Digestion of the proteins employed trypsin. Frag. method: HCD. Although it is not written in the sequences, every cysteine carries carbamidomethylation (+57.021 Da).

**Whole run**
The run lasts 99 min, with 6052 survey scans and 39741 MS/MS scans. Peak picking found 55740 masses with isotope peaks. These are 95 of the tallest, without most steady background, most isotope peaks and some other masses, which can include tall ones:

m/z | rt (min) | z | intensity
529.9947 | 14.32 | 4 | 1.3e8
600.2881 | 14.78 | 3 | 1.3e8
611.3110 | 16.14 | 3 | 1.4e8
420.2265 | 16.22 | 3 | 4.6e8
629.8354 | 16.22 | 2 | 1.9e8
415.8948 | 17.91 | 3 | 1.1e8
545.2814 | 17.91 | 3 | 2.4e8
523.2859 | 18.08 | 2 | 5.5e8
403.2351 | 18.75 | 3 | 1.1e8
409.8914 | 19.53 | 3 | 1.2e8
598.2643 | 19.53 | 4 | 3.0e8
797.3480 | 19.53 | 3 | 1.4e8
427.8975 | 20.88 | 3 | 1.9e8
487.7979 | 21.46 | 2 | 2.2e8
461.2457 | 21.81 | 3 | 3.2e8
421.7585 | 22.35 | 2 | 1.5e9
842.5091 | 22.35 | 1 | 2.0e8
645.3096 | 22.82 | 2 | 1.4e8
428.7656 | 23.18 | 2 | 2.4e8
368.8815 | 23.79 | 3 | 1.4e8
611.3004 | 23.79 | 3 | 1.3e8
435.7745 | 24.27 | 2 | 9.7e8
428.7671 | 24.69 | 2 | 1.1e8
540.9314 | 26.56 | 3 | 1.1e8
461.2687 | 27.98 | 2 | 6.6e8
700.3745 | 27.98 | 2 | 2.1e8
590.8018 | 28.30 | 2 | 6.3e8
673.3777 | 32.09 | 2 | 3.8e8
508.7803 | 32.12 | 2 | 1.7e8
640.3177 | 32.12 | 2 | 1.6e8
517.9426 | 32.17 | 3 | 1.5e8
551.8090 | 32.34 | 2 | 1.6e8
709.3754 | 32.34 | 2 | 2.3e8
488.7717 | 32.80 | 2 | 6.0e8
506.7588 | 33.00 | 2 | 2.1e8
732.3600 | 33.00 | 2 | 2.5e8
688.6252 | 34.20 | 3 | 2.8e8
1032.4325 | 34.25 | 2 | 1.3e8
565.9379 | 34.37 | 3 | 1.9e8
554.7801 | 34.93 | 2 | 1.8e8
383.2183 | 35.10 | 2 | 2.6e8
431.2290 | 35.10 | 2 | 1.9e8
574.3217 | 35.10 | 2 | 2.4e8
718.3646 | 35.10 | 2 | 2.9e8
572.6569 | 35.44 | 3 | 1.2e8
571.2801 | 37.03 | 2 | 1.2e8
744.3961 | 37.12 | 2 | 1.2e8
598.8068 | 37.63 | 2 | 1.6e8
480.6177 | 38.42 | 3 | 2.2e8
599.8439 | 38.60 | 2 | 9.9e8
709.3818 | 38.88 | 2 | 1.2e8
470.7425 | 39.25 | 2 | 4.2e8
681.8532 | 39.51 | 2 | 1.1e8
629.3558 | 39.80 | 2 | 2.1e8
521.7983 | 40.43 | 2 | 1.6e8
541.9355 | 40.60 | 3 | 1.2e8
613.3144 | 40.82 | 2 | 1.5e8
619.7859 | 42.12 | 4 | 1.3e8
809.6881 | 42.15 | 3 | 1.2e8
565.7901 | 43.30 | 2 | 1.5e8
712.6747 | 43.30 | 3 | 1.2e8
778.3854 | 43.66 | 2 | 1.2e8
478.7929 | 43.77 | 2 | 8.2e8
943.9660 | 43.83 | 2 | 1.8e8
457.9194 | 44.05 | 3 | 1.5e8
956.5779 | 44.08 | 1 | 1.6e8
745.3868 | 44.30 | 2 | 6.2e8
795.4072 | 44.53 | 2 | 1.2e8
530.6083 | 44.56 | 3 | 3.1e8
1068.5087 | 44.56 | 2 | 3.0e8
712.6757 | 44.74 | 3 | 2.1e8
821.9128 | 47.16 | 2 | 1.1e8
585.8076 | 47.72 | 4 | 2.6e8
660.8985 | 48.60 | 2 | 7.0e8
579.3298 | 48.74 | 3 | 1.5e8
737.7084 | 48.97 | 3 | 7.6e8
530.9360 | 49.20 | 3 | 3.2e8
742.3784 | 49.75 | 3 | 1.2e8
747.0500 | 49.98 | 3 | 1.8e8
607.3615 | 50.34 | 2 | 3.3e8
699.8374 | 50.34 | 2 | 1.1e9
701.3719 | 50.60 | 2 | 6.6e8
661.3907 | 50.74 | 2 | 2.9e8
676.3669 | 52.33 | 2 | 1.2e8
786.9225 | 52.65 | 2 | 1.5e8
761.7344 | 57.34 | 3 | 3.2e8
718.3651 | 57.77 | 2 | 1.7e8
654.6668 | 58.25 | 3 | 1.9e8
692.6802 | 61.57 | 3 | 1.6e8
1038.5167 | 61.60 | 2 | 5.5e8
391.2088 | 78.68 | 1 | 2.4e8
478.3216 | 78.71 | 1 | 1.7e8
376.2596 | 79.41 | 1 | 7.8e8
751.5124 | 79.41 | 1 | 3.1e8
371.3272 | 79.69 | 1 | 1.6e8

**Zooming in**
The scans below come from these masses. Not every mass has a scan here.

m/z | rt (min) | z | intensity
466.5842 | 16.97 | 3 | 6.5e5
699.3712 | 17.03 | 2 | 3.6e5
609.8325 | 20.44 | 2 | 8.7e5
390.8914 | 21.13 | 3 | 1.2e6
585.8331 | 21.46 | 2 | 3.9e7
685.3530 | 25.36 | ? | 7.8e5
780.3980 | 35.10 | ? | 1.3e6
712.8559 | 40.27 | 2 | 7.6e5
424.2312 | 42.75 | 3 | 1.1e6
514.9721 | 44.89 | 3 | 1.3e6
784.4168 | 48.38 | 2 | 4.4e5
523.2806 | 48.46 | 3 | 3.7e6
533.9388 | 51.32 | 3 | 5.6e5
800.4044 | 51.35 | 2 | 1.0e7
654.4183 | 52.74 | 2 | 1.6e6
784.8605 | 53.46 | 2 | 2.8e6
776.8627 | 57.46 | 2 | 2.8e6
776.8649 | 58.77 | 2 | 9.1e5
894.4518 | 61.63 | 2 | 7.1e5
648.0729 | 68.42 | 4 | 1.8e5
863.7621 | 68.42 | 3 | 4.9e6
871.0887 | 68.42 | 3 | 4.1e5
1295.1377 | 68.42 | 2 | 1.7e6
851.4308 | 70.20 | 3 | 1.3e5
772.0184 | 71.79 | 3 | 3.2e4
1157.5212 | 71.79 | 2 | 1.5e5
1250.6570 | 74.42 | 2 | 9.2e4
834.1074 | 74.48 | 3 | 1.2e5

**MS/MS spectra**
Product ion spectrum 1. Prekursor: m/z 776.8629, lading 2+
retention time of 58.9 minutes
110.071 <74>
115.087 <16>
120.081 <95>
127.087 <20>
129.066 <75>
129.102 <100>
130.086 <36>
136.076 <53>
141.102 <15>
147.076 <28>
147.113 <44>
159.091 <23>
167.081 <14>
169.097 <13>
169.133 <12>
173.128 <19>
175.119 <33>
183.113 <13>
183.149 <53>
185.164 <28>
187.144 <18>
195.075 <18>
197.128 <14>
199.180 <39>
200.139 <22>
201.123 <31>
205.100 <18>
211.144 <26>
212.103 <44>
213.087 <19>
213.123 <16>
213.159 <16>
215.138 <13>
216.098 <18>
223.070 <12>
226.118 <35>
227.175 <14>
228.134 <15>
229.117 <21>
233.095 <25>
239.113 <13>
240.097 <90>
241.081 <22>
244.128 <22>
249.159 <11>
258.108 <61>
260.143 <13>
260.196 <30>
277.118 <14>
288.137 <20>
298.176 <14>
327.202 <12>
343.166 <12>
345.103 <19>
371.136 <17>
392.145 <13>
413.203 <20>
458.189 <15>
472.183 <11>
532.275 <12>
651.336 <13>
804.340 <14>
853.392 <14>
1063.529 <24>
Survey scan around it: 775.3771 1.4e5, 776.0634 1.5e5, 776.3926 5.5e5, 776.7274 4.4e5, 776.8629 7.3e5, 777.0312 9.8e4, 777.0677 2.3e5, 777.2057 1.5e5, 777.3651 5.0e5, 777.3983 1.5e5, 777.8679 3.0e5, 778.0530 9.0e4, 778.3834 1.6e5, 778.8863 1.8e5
Peptide candidates: {"EQMTPLSDFEDKI": 0.45, "EQMTPLSDFEDKL": 0.45}
Ions assigned under the best match: 120.081 imm(F) | 240.097 b2-H2O | 241.081 b2-NH3 | 258.108 b2 | 260.196 y2 | 298.176 int(PLS) | 371.136 b3-H2O | 392.145 int(DFE) | 413.203 int(PLSD) | 472.183 b4-H2O | 651.336 y5 | 853.392 y7 | 1063.529 y9

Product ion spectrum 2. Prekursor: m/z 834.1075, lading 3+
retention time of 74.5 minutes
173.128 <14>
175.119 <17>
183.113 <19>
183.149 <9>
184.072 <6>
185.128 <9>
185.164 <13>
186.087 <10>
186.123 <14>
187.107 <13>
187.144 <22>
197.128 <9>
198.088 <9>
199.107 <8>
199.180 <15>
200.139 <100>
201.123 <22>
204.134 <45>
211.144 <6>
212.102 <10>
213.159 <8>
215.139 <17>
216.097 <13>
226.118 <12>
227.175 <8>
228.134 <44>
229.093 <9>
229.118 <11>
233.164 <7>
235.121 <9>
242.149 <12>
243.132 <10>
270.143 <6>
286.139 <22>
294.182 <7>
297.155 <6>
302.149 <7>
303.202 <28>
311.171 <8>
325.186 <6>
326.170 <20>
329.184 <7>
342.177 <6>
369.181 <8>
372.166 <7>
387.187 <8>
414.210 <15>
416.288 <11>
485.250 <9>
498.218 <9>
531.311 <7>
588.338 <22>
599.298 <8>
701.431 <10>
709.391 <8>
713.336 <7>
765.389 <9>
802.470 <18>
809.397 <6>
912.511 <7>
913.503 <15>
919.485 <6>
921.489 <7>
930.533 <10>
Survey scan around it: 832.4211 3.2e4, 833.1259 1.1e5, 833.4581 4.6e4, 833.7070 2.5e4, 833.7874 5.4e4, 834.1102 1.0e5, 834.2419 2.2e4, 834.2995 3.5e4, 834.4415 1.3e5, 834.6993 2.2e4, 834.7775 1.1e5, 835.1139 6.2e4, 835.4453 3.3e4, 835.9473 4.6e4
Peptide candidates: {"NIWANNLESSLNTLQTLGDIVGK": 0.99}
Ions assigned: 173.128 int(SL-CO) | 183.113 int(SL-H2O) | 185.164 int(IV-CO) | 186.087 int(AN) | 186.123 y2-H2O | 187.107 y2-NH3 | 187.144 int(TL-CO) | 197.128 int(TL-H2O) | 198.088 int(NT-H2O) | 200.139 a2 | 201.123 int(SL) | 204.134 y2 | 213.159 int(IV) | 215.139 int(TL) | 216.097 int(NT) | 228.134 b2 | 229.093 int(NN) | 229.118 int(DI) | 242.149 int(LQ) | 243.132 int(LE) | 286.139 int(LGD) | 303.202 y3 | 311.171 int(LNT-H2O) | 329.184 int(LNT) | 342.177 int(NNL) | 372.166 int(WAN) | 387.187 int(TLGD) | 414.210 b3 | 416.288 y4 | 485.250 b4 | 531.311 y5 | 588.338 y6 | 599.298 b5 | 701.431 y7 | 713.336 b6 | 802.470 y8 | 809.397 b7-NH3 | 912.511 y9-H2O | 913.503 y9-NH3 | 930.533 y9

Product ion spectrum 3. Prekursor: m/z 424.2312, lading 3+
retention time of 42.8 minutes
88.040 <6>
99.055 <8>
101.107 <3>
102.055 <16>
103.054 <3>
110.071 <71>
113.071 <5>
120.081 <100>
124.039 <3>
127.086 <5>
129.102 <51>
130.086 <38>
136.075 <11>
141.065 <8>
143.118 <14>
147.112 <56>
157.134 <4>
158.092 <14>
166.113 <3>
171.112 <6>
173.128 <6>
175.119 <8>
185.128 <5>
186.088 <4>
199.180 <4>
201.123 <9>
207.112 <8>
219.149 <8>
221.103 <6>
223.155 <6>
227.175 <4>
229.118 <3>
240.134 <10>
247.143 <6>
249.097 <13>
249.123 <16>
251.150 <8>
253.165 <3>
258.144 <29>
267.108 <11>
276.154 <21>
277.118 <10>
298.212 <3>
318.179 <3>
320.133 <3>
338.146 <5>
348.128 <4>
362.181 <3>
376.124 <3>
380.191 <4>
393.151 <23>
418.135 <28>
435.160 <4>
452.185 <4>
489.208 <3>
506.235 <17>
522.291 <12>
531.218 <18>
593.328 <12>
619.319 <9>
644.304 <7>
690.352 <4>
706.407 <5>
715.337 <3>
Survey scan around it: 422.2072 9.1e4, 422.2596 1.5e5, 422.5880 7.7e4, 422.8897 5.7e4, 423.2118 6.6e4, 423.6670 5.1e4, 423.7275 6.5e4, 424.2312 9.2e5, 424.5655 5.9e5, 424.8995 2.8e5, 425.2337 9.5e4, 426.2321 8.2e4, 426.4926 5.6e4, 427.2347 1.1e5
Peptide candidates: {"NAEHLLAVFEK": 0.99}
Ions assigned: 101.107 imm(K) | 102.055 imm(E) | 110.071 imm(H) | 120.081 imm(F) | 129.102 y1-H2O | 130.086 y1-NH3 | 143.118 int(AV-CO) | 147.112 y1 | 157.134 int(LA-CO) | 158.092 a2 | 171.112 int(AV) | 185.128 int(LA) | 186.088 b2 | 199.180 int(LL-CO) | 219.149 int(VF-CO) | 223.155 int(HL-CO) | 227.175 int(LL) | 247.143 int(VF) | 249.097 int(EH-H2O) | 249.123 int(FE-CO) | 251.150 int(HL) | 258.144 y2-H2O | 267.108 int(EH) | 276.154 y2 | 277.118 int(FE) | 298.212 int(LLA) | 318.179 int(AVF) | 320.133 int(AEH-H2O) | 338.146 int(AEH) | 362.181 int(EHL-H2O) | 380.191 int(EHL) | 435.160 b4-NH3 | 452.185 b4 | 522.291 y4 | 593.328 y5 | 706.407 y6

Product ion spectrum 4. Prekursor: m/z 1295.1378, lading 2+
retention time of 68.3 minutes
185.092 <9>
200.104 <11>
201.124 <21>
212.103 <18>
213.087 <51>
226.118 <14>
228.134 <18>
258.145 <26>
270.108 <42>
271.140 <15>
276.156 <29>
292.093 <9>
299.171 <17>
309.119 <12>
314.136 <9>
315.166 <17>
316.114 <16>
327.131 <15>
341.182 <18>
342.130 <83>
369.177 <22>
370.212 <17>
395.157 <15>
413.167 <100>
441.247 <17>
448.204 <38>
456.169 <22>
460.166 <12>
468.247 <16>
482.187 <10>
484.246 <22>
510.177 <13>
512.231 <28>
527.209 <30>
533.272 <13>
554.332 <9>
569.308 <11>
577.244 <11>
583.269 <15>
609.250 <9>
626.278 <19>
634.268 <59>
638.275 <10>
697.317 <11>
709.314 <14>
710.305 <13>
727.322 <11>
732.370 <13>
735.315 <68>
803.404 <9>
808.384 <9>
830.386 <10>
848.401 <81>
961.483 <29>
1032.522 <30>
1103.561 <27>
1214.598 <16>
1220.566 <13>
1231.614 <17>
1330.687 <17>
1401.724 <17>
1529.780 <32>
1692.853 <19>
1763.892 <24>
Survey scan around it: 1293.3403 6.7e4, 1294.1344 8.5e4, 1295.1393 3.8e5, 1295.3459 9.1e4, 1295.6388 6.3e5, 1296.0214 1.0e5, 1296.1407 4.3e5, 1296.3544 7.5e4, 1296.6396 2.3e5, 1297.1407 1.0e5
Peptide candidates: {"SINPDEAVAYGAAVQAAILTGEGDEK": 0.99}
Ions assigned: 185.092 int(PD-CO) | 200.104 int(QA) | 201.124 b2 | 212.103 int(NP) | 213.087 int(PD) | 228.134 int(IN) | 258.145 y2-H2O | 271.140 int(QAA) | 276.156 y2 | 299.171 int(AVQ) | 315.166 b3 | 316.114 int(DEA) | 327.131 int(NPD) | 342.130 int(PDE) | 413.167 int(PDEA) | 448.204 y4 | 577.244 y5 | 583.269 int(PDEAVA) | 634.268 y6 | 638.275 b6-H2O | 709.314 b7-H2O | 710.305 b7-NH3 | 727.322 b7 | 735.315 y7 | 808.384 b8-H2O | 830.386 y8-H2O | 848.401 y8 | 961.483 y9 | 1032.522 y10 | 1103.561 y11 | 1214.598 y12-NH3 | 1231.614 y12 | 1330.687 y13 | 1401.724 y14 | 1529.780 y16 | 1692.853 y17 | 1763.892 y18

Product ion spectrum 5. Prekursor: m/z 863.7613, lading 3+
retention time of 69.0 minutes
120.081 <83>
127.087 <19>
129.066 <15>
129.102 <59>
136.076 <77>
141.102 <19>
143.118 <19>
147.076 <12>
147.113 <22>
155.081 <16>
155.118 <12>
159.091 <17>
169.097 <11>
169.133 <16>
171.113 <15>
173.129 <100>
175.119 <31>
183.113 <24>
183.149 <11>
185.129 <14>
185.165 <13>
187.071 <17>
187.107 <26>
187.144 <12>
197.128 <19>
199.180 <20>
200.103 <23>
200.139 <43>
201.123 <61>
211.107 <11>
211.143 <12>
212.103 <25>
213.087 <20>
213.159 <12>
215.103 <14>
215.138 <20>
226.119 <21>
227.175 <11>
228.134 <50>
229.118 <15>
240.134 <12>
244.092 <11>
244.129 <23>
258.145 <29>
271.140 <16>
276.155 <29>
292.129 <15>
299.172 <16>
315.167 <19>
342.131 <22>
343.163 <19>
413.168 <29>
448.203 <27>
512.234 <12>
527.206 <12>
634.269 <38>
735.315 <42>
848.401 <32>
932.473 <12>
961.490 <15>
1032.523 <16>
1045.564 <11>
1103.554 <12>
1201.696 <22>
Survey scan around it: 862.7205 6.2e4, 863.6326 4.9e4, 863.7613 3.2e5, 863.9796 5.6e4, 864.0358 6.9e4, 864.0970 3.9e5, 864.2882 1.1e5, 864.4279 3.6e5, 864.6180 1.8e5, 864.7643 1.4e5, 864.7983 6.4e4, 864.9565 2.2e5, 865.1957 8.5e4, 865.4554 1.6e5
Same neutral mass as scan 4, in a different charge state. Shared peaks include scan 4's y2, y4, y6, y7, y8, y9, y10 and y11.
Peptide candidates: {"SINPDEAVAYGAAVQAAILTGEGDEK": 0.90}
Ions assigned: 129.102 y1-H2O | 136.076 imm(Y) | 147.113 y1 | 173.129 a2 | 183.113 b2-H2O | 200.103 int(GAA) | 201.123 b2 | 244.092 int(GEG) | 258.145 y2-H2O | 271.140 int(QAA) | 276.155 y2 | 292.129 int(AYG) | 299.172 int(AVQ) | 315.167 b3 | 342.131 int(PDE) | 413.168 int(PDEA) | 448.203 y4 | 512.234 int(PDEAV) | 634.269 y6 | 735.315 y7 | 848.401 y8 | 961.490 y9 | 1032.523 y10 | 1103.554 y11

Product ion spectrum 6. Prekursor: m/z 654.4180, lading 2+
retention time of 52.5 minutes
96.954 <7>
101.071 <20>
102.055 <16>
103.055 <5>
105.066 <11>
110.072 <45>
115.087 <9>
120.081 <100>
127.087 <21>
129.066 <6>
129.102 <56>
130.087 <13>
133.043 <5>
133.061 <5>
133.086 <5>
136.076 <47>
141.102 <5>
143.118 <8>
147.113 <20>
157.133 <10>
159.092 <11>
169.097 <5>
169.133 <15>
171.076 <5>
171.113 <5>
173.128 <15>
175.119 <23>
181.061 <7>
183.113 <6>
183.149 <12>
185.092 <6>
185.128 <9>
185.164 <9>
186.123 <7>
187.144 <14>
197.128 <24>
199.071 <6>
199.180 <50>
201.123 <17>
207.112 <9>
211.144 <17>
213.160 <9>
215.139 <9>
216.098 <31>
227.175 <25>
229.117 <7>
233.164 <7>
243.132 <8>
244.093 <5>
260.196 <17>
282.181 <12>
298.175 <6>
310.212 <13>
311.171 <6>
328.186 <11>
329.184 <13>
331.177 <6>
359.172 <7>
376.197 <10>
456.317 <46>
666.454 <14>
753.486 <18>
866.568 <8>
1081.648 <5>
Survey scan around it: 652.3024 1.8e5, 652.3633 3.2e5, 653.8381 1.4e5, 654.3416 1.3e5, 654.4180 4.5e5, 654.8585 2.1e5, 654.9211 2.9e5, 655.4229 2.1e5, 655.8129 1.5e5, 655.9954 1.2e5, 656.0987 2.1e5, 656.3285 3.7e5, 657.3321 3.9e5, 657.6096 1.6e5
Peptide candidates: {"ILSQISPLPVLK": 0.99}
Ions assigned: 101.071 imm(Q) | 129.102 y1-H2O | 130.087 y1-NH3 | 147.113 y1 | 199.180 a2 | 227.175 b2 | 260.196 y2 | 298.175 int(ISP) | 310.212 int(LPV) | 456.317 y4 | 666.454 y6 | 753.486 y7 | 866.568 y8

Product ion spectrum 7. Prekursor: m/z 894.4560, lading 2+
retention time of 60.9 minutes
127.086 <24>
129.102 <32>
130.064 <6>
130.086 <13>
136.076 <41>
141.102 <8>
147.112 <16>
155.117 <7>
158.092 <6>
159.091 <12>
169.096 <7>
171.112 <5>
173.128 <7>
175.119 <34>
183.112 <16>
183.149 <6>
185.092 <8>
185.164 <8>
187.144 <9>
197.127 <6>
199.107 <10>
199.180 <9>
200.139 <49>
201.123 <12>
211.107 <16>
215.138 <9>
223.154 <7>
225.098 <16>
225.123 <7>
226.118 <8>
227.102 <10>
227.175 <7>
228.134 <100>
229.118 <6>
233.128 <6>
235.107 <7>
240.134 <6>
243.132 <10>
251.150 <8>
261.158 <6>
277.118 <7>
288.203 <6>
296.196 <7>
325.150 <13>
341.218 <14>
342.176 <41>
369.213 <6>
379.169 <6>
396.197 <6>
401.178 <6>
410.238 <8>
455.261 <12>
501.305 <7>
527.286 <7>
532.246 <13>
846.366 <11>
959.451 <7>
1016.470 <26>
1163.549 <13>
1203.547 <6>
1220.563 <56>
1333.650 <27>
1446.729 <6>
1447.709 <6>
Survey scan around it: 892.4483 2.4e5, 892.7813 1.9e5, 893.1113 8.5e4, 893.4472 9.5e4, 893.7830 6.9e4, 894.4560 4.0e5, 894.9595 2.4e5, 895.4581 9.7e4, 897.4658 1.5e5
Peptide candidates: {"NLNLLGFGINAENNER": 0.99}
Ions assigned: 158.092 y1-NH3 | 171.112 int(LG) | 175.119 y1 | 199.180 int(LL-CO) | 200.139 a2 | 211.107 b2-NH3 | 227.175 int(LL) | 228.134 b2 | 325.150 b3-NH3 | 341.218 int(LNL) | 342.176 b3 | 401.178 y3-NH3 | 455.261 b4 | 532.246 y4 | 846.366 y7 | 959.451 y8 | 1016.470 y9 | 1163.549 y10 | 1203.547 y11-NH3 | 1220.563 y11 | 1333.650 y12 | 1446.729 y13

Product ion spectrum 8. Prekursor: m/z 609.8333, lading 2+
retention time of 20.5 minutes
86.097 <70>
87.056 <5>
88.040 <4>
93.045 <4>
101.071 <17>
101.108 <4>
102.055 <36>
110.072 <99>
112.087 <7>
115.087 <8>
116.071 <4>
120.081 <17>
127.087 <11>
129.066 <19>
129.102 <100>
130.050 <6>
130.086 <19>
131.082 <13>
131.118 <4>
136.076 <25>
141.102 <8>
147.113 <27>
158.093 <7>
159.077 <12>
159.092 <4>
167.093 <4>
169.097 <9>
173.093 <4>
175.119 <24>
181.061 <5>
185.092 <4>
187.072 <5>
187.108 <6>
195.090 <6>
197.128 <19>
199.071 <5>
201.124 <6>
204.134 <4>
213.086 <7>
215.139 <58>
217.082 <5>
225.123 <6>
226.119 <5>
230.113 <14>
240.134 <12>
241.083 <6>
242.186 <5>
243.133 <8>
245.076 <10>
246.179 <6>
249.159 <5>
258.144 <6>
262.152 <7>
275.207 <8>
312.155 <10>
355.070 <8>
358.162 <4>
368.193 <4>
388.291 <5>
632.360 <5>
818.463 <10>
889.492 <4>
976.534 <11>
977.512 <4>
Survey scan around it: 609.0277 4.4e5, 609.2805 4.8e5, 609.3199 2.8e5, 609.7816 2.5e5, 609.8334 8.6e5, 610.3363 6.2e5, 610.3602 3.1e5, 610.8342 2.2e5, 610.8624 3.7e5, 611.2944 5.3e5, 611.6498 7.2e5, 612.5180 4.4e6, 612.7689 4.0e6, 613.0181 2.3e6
Peptide candidates: {"EISASVDELKK": 0.99}
Ions assigned: 86.097 imm(L/I) | 88.040 imm(D) | 101.108 imm(K) | 102.055 a1 | 129.102 y1-H2O | 130.086 y1-NH3 | 147.113 y1 | 215.139 a2 | 225.123 b2-H2O | 240.134 int(ASV-H2O) | 243.133 b2 | 258.144 int(ASV) | 275.207 y2 | 312.155 b3-H2O | 358.162 int(DEL) | 388.291 y3 | 632.360 y5 | 818.463 y7 | 889.492 y8 | 976.534 y9

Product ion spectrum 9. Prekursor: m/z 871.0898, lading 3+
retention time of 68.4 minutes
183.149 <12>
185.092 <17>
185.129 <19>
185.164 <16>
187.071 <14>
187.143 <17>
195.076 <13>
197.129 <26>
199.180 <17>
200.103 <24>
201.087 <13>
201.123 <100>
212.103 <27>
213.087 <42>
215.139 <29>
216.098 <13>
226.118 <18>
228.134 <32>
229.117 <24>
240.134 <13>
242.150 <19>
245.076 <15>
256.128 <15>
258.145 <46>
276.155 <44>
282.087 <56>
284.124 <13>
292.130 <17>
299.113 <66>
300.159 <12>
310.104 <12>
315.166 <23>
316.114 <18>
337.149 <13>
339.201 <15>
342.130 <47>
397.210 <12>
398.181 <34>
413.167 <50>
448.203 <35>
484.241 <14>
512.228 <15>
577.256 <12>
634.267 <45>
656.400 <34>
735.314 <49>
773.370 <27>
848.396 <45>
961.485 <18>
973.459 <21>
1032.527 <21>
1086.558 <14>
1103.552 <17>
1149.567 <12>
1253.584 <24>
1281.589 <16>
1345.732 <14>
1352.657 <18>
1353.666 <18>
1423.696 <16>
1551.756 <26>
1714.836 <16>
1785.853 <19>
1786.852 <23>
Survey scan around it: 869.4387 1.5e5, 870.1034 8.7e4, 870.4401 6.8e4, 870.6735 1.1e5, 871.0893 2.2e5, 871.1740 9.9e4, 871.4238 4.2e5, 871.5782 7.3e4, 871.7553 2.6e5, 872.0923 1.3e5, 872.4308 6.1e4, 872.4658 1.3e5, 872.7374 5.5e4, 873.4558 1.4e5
Peptide candidates: no reliable match

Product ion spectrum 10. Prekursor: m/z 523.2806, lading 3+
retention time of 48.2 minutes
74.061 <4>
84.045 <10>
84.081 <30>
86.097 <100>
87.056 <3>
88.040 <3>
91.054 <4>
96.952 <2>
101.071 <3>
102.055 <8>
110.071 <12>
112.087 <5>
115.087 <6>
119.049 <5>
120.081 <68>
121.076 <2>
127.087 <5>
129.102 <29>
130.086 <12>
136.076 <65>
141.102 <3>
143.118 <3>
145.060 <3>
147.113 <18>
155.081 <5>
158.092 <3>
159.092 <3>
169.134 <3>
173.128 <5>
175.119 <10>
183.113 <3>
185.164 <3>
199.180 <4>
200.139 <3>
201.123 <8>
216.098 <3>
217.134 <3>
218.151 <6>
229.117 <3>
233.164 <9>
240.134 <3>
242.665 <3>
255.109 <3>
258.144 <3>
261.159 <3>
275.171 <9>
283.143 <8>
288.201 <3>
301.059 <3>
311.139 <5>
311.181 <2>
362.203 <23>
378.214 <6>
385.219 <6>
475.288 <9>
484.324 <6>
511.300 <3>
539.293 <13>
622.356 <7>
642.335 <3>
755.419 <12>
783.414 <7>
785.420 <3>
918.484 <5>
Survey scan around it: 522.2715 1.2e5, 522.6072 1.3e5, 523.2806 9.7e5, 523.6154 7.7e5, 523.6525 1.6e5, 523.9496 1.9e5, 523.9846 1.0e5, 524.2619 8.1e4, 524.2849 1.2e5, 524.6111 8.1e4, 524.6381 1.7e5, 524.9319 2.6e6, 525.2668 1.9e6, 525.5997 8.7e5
Peptide candidates: {"LDRPGPFYFISGAK": 0.99}
Ions assigned: 74.061 y1(2+) | 84.081 imm(K-NH3) | 86.097 imm(L/I) | 88.040 imm(D) | 112.087 imm(R-NH3) | 120.081 imm(F) | 127.087 int(PG-CO) | 129.102 y1-H2O | 130.086 y1-NH3 | 136.076 imm(Y) | 145.060 int(SG) | 147.113 y1 | 155.081 int(PG) | 200.139 y2-H2O | 201.123 a2 | 216.098 int(SGA) | 218.151 y2 | 229.117 b2 | 233.164 int(FI-CO) | 258.144 y3-NH3 | 261.159 int(FI) | 275.171 y3 | 283.143 int(FY-CO) | 311.139 int(FY) | 311.181 int(RPG) | 362.203 y4 | 385.219 b3 | 475.288 y5 | 511.300 a5 | 539.293 b5 | 622.356 y6 | 755.419 a7 | 783.414 b7 | 785.420 y7

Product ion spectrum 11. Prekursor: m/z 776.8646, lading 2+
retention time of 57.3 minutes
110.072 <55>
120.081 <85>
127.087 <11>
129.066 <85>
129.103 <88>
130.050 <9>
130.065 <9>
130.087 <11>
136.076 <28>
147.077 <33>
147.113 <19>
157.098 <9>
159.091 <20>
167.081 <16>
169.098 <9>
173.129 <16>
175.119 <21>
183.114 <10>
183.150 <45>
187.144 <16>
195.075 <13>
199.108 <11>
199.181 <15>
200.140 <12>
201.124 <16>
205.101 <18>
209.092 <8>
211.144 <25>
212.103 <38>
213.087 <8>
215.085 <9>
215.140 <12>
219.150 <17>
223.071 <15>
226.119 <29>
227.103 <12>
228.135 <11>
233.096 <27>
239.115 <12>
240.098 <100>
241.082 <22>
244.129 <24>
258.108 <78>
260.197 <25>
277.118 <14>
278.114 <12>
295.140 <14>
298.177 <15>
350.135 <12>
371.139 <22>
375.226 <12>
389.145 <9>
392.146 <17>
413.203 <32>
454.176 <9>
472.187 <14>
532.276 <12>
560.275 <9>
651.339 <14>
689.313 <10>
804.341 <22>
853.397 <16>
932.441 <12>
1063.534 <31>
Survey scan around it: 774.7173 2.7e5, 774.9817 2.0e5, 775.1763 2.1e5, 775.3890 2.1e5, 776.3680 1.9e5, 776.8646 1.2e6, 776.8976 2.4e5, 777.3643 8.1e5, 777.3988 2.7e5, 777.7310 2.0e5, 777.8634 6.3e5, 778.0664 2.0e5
Peptide candidates: {"EQMTPLSDFEDKI": 0.50, "EQMTPLSDFEDKL": 0.50}
Ions assigned under the best match: 120.081 imm(F) | 240.098 b2-H2O | 241.082 b2-NH3 | 258.108 b2 | 260.197 y2 | 298.177 int(PLS) | 350.135 int(SDF) | 371.139 b3-H2O | 375.226 y3 | 389.145 b3 | 392.146 int(DFE) | 413.203 int(PLSD) | 472.187 b4-H2O | 532.276 y9(2+) | 560.275 int(PLSDF) | 651.339 y5 | 689.313 int(PLSDFE) | 853.397 y7 | 1063.534 y9

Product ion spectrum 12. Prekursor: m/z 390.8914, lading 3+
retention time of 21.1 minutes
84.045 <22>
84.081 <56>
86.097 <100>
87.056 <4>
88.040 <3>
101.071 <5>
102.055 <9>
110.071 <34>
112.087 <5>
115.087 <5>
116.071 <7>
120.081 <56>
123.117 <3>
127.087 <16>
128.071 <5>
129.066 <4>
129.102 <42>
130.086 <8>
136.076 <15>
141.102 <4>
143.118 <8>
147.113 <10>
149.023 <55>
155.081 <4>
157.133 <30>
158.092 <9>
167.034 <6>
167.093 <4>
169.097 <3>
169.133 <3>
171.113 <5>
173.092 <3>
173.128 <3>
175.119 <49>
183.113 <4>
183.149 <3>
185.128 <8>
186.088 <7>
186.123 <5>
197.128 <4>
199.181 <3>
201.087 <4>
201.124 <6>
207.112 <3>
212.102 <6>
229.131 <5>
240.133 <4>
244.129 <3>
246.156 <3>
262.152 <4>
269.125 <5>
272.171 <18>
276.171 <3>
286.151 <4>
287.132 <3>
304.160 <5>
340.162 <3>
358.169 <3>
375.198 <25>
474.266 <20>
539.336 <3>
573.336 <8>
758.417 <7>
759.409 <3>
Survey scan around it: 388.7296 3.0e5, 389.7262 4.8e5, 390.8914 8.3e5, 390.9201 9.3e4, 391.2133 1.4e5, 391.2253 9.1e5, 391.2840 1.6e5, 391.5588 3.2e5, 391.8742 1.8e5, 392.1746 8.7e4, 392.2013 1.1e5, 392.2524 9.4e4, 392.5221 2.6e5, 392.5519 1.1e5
Peptide candidates: {"ALGK(+43.01)GQVVAER": 0.90}
Ions assigned: 84.045 imm(E-H2O) | 86.097 imm(L/I) | 101.071 imm(Q) | 102.055 imm(E) | 112.087 imm(R-NH3) | 157.133 a2 | 158.092 y1-NH3 | 175.119 y1 | 185.128 b2 | 286.151 y2-H2O | 287.132 y2-NH3 | 304.160 y2 | 358.169 y3-NH3 | 375.198 y3 | 474.266 y4 | 573.336 y5 | 758.417 y7

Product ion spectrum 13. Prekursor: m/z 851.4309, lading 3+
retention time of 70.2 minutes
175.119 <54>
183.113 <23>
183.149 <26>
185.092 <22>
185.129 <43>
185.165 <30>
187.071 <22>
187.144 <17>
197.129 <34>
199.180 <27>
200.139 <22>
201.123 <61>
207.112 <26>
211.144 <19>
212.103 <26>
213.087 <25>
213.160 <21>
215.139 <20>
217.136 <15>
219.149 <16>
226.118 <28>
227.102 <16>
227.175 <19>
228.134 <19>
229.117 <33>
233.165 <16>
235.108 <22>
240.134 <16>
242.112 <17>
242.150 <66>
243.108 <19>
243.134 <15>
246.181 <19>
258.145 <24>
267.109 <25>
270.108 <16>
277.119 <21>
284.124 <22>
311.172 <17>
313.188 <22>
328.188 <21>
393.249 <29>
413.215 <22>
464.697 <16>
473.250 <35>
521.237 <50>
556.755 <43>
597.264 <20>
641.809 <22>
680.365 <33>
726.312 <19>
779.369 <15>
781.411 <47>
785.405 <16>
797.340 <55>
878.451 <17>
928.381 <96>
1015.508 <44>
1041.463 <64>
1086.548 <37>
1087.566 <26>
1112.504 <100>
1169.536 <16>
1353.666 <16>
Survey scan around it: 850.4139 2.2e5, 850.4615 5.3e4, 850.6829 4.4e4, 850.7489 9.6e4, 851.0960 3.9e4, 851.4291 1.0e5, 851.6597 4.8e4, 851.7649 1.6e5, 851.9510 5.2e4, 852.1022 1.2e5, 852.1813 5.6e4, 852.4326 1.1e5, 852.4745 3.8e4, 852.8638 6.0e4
Peptide candidates: {"SATAHEEAMLAIGALAYATGTEFVK": 0.99}
Ions assigned: 185.129 int(LA) | 197.129 y3(2+) | 207.112 int(AY-CO) | 235.108 int(AY) | 242.112 b3-H2O | 242.150 int(AIG) | 246.181 y2 | 267.109 int(HE) | 277.119 int(EF) | 313.188 int(AIGA) | 393.249 y3 | 464.697 b9(2+) | 521.237 b10(2+) | 556.755 b11(2+) | 597.264 b6 | 641.809 b13(2+) | 680.365 y6 | 726.312 b7 | 781.411 y7 | 797.340 b8 | 928.381 b9 | 1015.508 y9 | 1041.463 b10 | 1086.548 y10 | 1112.504 b11

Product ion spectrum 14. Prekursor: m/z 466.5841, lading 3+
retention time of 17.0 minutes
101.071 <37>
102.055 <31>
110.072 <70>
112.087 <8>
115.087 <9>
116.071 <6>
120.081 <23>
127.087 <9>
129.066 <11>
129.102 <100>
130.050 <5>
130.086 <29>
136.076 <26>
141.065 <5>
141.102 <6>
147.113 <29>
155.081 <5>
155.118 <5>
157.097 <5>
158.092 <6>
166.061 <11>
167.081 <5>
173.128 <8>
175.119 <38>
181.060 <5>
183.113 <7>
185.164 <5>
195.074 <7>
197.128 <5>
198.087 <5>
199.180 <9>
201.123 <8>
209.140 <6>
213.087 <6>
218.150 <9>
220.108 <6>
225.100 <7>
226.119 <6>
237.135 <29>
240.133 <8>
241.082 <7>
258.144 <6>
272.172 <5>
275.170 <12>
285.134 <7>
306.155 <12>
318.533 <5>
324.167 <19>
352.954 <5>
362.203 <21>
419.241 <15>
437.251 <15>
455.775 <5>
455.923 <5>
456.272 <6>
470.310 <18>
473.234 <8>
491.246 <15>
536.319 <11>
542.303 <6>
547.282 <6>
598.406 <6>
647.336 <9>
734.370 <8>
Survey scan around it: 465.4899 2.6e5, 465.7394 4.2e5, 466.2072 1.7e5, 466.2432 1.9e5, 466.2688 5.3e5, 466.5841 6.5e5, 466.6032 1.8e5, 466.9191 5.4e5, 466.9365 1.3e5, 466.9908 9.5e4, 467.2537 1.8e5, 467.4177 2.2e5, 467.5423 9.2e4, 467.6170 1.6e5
Peptide candidates: {"VHSLVQSGVESGAK": 0.99}
Ions assigned: 101.071 imm(Q) | 102.055 imm(E) | 110.072 imm(H) | 129.102 y1-H2O | 130.086 y1-NH3 | 147.113 y1 | 201.123 y2-NH3 | 209.140 a2 | 218.150 y2 | 237.135 b2 | 258.144 y3-NH3 | 275.170 y3 | 306.155 b3-H2O | 324.167 b3 | 362.203 y4 | 419.241 b4-H2O | 437.251 b4 | 473.234 y5-H2O | 491.246 y5 | 536.319 b5 | 647.336 y7 | 734.370 y8

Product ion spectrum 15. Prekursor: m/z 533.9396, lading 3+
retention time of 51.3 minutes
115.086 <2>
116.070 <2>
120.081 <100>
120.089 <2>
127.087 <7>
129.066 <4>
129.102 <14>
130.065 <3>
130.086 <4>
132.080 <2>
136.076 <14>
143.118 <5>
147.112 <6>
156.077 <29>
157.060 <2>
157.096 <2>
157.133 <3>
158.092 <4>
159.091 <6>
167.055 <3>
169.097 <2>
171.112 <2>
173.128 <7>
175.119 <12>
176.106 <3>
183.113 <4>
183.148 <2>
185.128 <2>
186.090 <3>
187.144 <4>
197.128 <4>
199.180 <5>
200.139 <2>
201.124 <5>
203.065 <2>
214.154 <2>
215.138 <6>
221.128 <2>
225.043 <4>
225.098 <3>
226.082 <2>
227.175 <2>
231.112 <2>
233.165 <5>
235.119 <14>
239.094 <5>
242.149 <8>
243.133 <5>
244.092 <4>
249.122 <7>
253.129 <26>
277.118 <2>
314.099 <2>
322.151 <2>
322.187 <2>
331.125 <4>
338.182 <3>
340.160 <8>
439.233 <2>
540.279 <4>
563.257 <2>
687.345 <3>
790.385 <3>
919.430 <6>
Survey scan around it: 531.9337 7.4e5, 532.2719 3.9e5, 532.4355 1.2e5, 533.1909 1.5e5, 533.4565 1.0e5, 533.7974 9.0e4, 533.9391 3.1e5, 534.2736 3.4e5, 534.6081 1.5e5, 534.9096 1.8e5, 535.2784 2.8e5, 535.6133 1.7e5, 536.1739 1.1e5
Peptide candidates: {"AGILESDQVFTVSPH": 0.99}
Ions assigned: 120.081 imm(F) | 129.066 b2 | 143.118 int(GI-CO) | 156.077 y1 | 171.112 int(GI) | 173.128 int(TV-CO) | 183.113 int(TV-H2O) | 199.180 int(IL-CO) | 201.124 int(TV) | 203.065 int(SD) | 214.154 a3 | 215.138 int(LE-CO) | 221.128 int(FT-CO) | 227.175 int(IL) | 231.112 int(FT-H2O) | 235.119 y2-H2O | 242.149 b3 | 243.133 int(LE) | 244.092 int(DQ) | 249.122 int(FT) | 253.129 y2 | 322.151 y3-H2O | 331.125 int(SDQ) | 340.160 y3 | 439.233 y4 | 540.279 y5 | 687.345 y6

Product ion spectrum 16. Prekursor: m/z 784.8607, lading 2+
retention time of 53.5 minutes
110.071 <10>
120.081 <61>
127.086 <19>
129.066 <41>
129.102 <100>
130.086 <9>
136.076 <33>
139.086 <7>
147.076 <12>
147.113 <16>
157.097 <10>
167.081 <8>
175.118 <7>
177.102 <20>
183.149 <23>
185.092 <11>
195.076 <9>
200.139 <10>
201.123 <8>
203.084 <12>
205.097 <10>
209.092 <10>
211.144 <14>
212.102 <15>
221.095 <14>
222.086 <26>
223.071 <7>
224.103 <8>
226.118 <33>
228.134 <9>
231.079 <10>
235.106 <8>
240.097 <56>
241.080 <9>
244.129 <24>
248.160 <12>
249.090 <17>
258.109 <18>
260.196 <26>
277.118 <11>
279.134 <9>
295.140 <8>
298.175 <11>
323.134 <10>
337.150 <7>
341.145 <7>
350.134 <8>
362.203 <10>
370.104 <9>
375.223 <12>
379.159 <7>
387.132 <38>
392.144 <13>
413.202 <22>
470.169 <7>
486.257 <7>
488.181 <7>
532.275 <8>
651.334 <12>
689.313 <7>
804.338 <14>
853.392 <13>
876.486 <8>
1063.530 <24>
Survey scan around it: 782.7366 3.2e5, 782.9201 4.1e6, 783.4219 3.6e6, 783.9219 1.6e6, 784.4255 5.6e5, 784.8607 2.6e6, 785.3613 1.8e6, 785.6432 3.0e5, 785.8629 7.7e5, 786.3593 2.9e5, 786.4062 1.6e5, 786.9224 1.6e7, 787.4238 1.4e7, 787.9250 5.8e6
Peptide candidates: {"EQM(+15.99)TPLSDFEDKI": 0.50, "EQM(+15.99)TPLSDFEDKL": 0.50}
Ions assigned under the best match: 120.081 imm(F) | 240.097 b2-H2O | 241.080 b2-NH3 | 258.109 b2 | 260.196 y2 | 298.175 int(PLS) | 341.145 b3-CH4SO | 350.134 int(SDF) | 375.223 y3 | 387.132 b3-H2O | 392.144 int(DFE) | 413.202 int(PLSD) | 486.257 y4-H2O | 488.181 b4-H2O | 651.334 y5 | 689.313 int(PLSDFE) | 853.392 y7 | 1063.530 y9

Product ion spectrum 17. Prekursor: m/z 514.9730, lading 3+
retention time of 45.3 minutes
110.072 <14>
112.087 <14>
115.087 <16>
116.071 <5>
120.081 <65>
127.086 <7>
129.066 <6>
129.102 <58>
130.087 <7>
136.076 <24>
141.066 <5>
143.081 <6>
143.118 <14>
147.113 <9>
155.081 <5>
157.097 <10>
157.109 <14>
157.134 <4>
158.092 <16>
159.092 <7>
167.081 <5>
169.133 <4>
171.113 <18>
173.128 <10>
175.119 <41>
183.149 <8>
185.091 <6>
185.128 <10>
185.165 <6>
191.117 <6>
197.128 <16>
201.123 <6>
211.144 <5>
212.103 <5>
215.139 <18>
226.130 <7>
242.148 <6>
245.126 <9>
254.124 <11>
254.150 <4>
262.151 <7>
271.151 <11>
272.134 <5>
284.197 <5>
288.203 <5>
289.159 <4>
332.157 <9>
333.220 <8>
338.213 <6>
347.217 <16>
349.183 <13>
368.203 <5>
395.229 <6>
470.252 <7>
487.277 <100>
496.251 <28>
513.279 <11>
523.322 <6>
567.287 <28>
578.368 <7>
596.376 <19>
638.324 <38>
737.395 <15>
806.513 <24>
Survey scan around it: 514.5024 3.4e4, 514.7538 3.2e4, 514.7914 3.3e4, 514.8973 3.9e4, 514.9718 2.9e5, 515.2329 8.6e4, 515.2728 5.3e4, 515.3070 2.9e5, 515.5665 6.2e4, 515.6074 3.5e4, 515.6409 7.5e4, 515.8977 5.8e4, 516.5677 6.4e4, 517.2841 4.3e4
Peptide candidates: {"LGIKPSPIVAAFSSR": 0.99}
Ions assigned: 112.087 imm(R-NH3) | 115.087 int(AA-CO) | 120.081 imm(F) | 143.081 int(AA) | 143.118 a2 | 157.097 int(PS-CO) | 157.109 y1-H2O | 158.092 y1-NH3 | 167.081 int(PS-H2O) | 171.113 b2 | 175.119 y1 | 183.149 int(PI-CO) | 185.091 int(PS) | 211.144 int(PI) | 242.148 int(VAA) | 245.126 y2-NH3 | 262.151 y2 | 284.197 b3 | 332.157 y3-NH3 | 338.213 b7-H2O(2+) | 347.217 b7(2+) | 349.183 y3 | 395.229 int(PSPI) | 496.251 y4 | 567.287 y5 | 578.368 b6-H2O | 596.376 b6 | 638.324 y6 | 737.395 y7 | 806.513 b8

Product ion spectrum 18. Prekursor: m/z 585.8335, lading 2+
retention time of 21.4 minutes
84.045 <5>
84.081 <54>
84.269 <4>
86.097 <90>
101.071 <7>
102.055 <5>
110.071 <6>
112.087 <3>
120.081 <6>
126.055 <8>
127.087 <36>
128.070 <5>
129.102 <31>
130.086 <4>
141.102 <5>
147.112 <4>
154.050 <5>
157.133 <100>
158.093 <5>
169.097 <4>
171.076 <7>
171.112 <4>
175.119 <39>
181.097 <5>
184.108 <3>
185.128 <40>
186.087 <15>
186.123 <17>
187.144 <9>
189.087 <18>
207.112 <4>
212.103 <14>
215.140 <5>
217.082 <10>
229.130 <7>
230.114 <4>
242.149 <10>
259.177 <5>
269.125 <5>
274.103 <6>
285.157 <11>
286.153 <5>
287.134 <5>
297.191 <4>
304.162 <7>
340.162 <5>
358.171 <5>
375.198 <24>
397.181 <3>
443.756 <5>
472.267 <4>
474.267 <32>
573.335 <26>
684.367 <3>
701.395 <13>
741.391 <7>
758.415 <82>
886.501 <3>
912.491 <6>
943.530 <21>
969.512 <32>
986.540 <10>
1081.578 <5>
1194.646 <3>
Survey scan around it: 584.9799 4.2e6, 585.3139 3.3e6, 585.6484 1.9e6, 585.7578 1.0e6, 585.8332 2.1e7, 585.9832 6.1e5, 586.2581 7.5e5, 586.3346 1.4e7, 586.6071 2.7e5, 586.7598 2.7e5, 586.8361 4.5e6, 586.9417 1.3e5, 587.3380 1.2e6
The same neutral mass and time as scan 12, whose b2, y2, y3, y4, y5 and y7 recur. So this is probably the same peptide, although on its own this scan gives no match.
Peptide candidates: not identified

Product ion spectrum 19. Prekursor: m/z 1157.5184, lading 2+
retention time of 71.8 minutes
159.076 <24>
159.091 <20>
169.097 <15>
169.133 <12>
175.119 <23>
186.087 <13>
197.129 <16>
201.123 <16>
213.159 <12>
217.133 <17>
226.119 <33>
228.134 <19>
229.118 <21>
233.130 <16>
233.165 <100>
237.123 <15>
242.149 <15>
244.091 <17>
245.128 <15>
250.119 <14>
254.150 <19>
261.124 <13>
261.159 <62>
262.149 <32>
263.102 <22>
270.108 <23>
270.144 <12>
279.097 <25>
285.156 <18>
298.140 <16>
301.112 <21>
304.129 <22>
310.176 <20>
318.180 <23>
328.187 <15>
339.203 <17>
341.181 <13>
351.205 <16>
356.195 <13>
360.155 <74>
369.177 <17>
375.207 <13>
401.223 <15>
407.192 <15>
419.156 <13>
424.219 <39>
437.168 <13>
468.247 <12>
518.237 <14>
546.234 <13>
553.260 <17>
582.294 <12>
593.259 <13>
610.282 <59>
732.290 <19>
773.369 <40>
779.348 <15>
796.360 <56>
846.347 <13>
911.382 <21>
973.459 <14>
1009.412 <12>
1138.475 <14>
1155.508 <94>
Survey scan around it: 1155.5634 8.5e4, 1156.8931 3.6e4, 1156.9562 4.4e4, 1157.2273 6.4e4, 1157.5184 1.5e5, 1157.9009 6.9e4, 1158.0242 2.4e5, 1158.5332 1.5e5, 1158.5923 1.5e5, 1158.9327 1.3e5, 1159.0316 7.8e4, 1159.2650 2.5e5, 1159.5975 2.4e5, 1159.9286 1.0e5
Peptide candidates: {"FLGTYDFDSLPFDWGENYK": 0.99}
Ions assigned: 159.076 int(GT) | 159.091 imm(W) | 201.123 int(SL) | 217.133 int(PF-CO) | 233.165 a2 | 244.091 int(EN) | 245.128 int(PF) | 261.159 b2 | 263.102 int(DF) | 279.097 int(YD) | 301.112 int(GEN) | 310.176 y2 | 318.180 b3 | 360.155 int(PFD) | 407.192 y3-NH3 | 424.219 y3 | 437.168 int(GTYD) | 546.234 int(PFDW) | 553.260 y4 | 582.294 b5 | 593.259 y5-NH3 | 610.282 y5 | 796.360 y6 | 911.382 y7 | 1138.475 y9-NH3 | 1155.508 y9

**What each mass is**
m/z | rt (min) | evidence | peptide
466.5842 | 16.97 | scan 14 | VHSLVQSGVESGAK
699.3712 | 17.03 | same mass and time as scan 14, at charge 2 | VHSLVQSGVESGAK
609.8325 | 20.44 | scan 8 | EISASVDELKK
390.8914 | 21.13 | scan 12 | ALGK(+43.01)GQVVAER
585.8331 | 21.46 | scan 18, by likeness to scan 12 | ALGK(+43.01)GQVVAER
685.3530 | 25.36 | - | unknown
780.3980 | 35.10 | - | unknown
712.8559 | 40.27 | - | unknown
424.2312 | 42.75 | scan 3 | NAEHLLAVFEK
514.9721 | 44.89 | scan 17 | LGIKPSPIVAAFSSR
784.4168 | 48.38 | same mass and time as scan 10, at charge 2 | LDRPGPFYFISGAK
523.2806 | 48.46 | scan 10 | LDRPGPFYFISGAK
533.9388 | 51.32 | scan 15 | AGILESDQVFTVSPH
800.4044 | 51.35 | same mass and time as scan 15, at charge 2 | AGILESDQVFTVSPH
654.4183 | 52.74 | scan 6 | ILSQISPLPVLK
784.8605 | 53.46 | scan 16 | EQM(+15.99)TPLSDFEDKI (I or L uncertain)
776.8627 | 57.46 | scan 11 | EQMTPLSDFEDKI (I or L uncertain)
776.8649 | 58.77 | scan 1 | EQMTPLSDFEDKI (I or L uncertain)
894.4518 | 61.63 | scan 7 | NLNLLGFGINAENNER
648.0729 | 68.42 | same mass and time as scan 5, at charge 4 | SINPDEAVAYGAAVQAAILTGEGDEK
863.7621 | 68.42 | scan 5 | SINPDEAVAYGAAVQAAILTGEGDEK
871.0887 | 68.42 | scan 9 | unknown
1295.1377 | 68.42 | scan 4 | SINPDEAVAYGAAVQAAILTGEGDEK
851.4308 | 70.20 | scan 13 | SATAHEEAMLAIGALAYATGTEFVK
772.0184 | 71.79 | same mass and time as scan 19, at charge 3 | FLGTYDFDSLPFDWGENYK
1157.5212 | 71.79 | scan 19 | FLGTYDFDSLPFDWGENYK
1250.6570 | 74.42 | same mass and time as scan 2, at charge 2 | NIWANNLESSLNTLQTLGDIVGK
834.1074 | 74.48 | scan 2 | NIWANNLESSLNTLQTLGDIVGK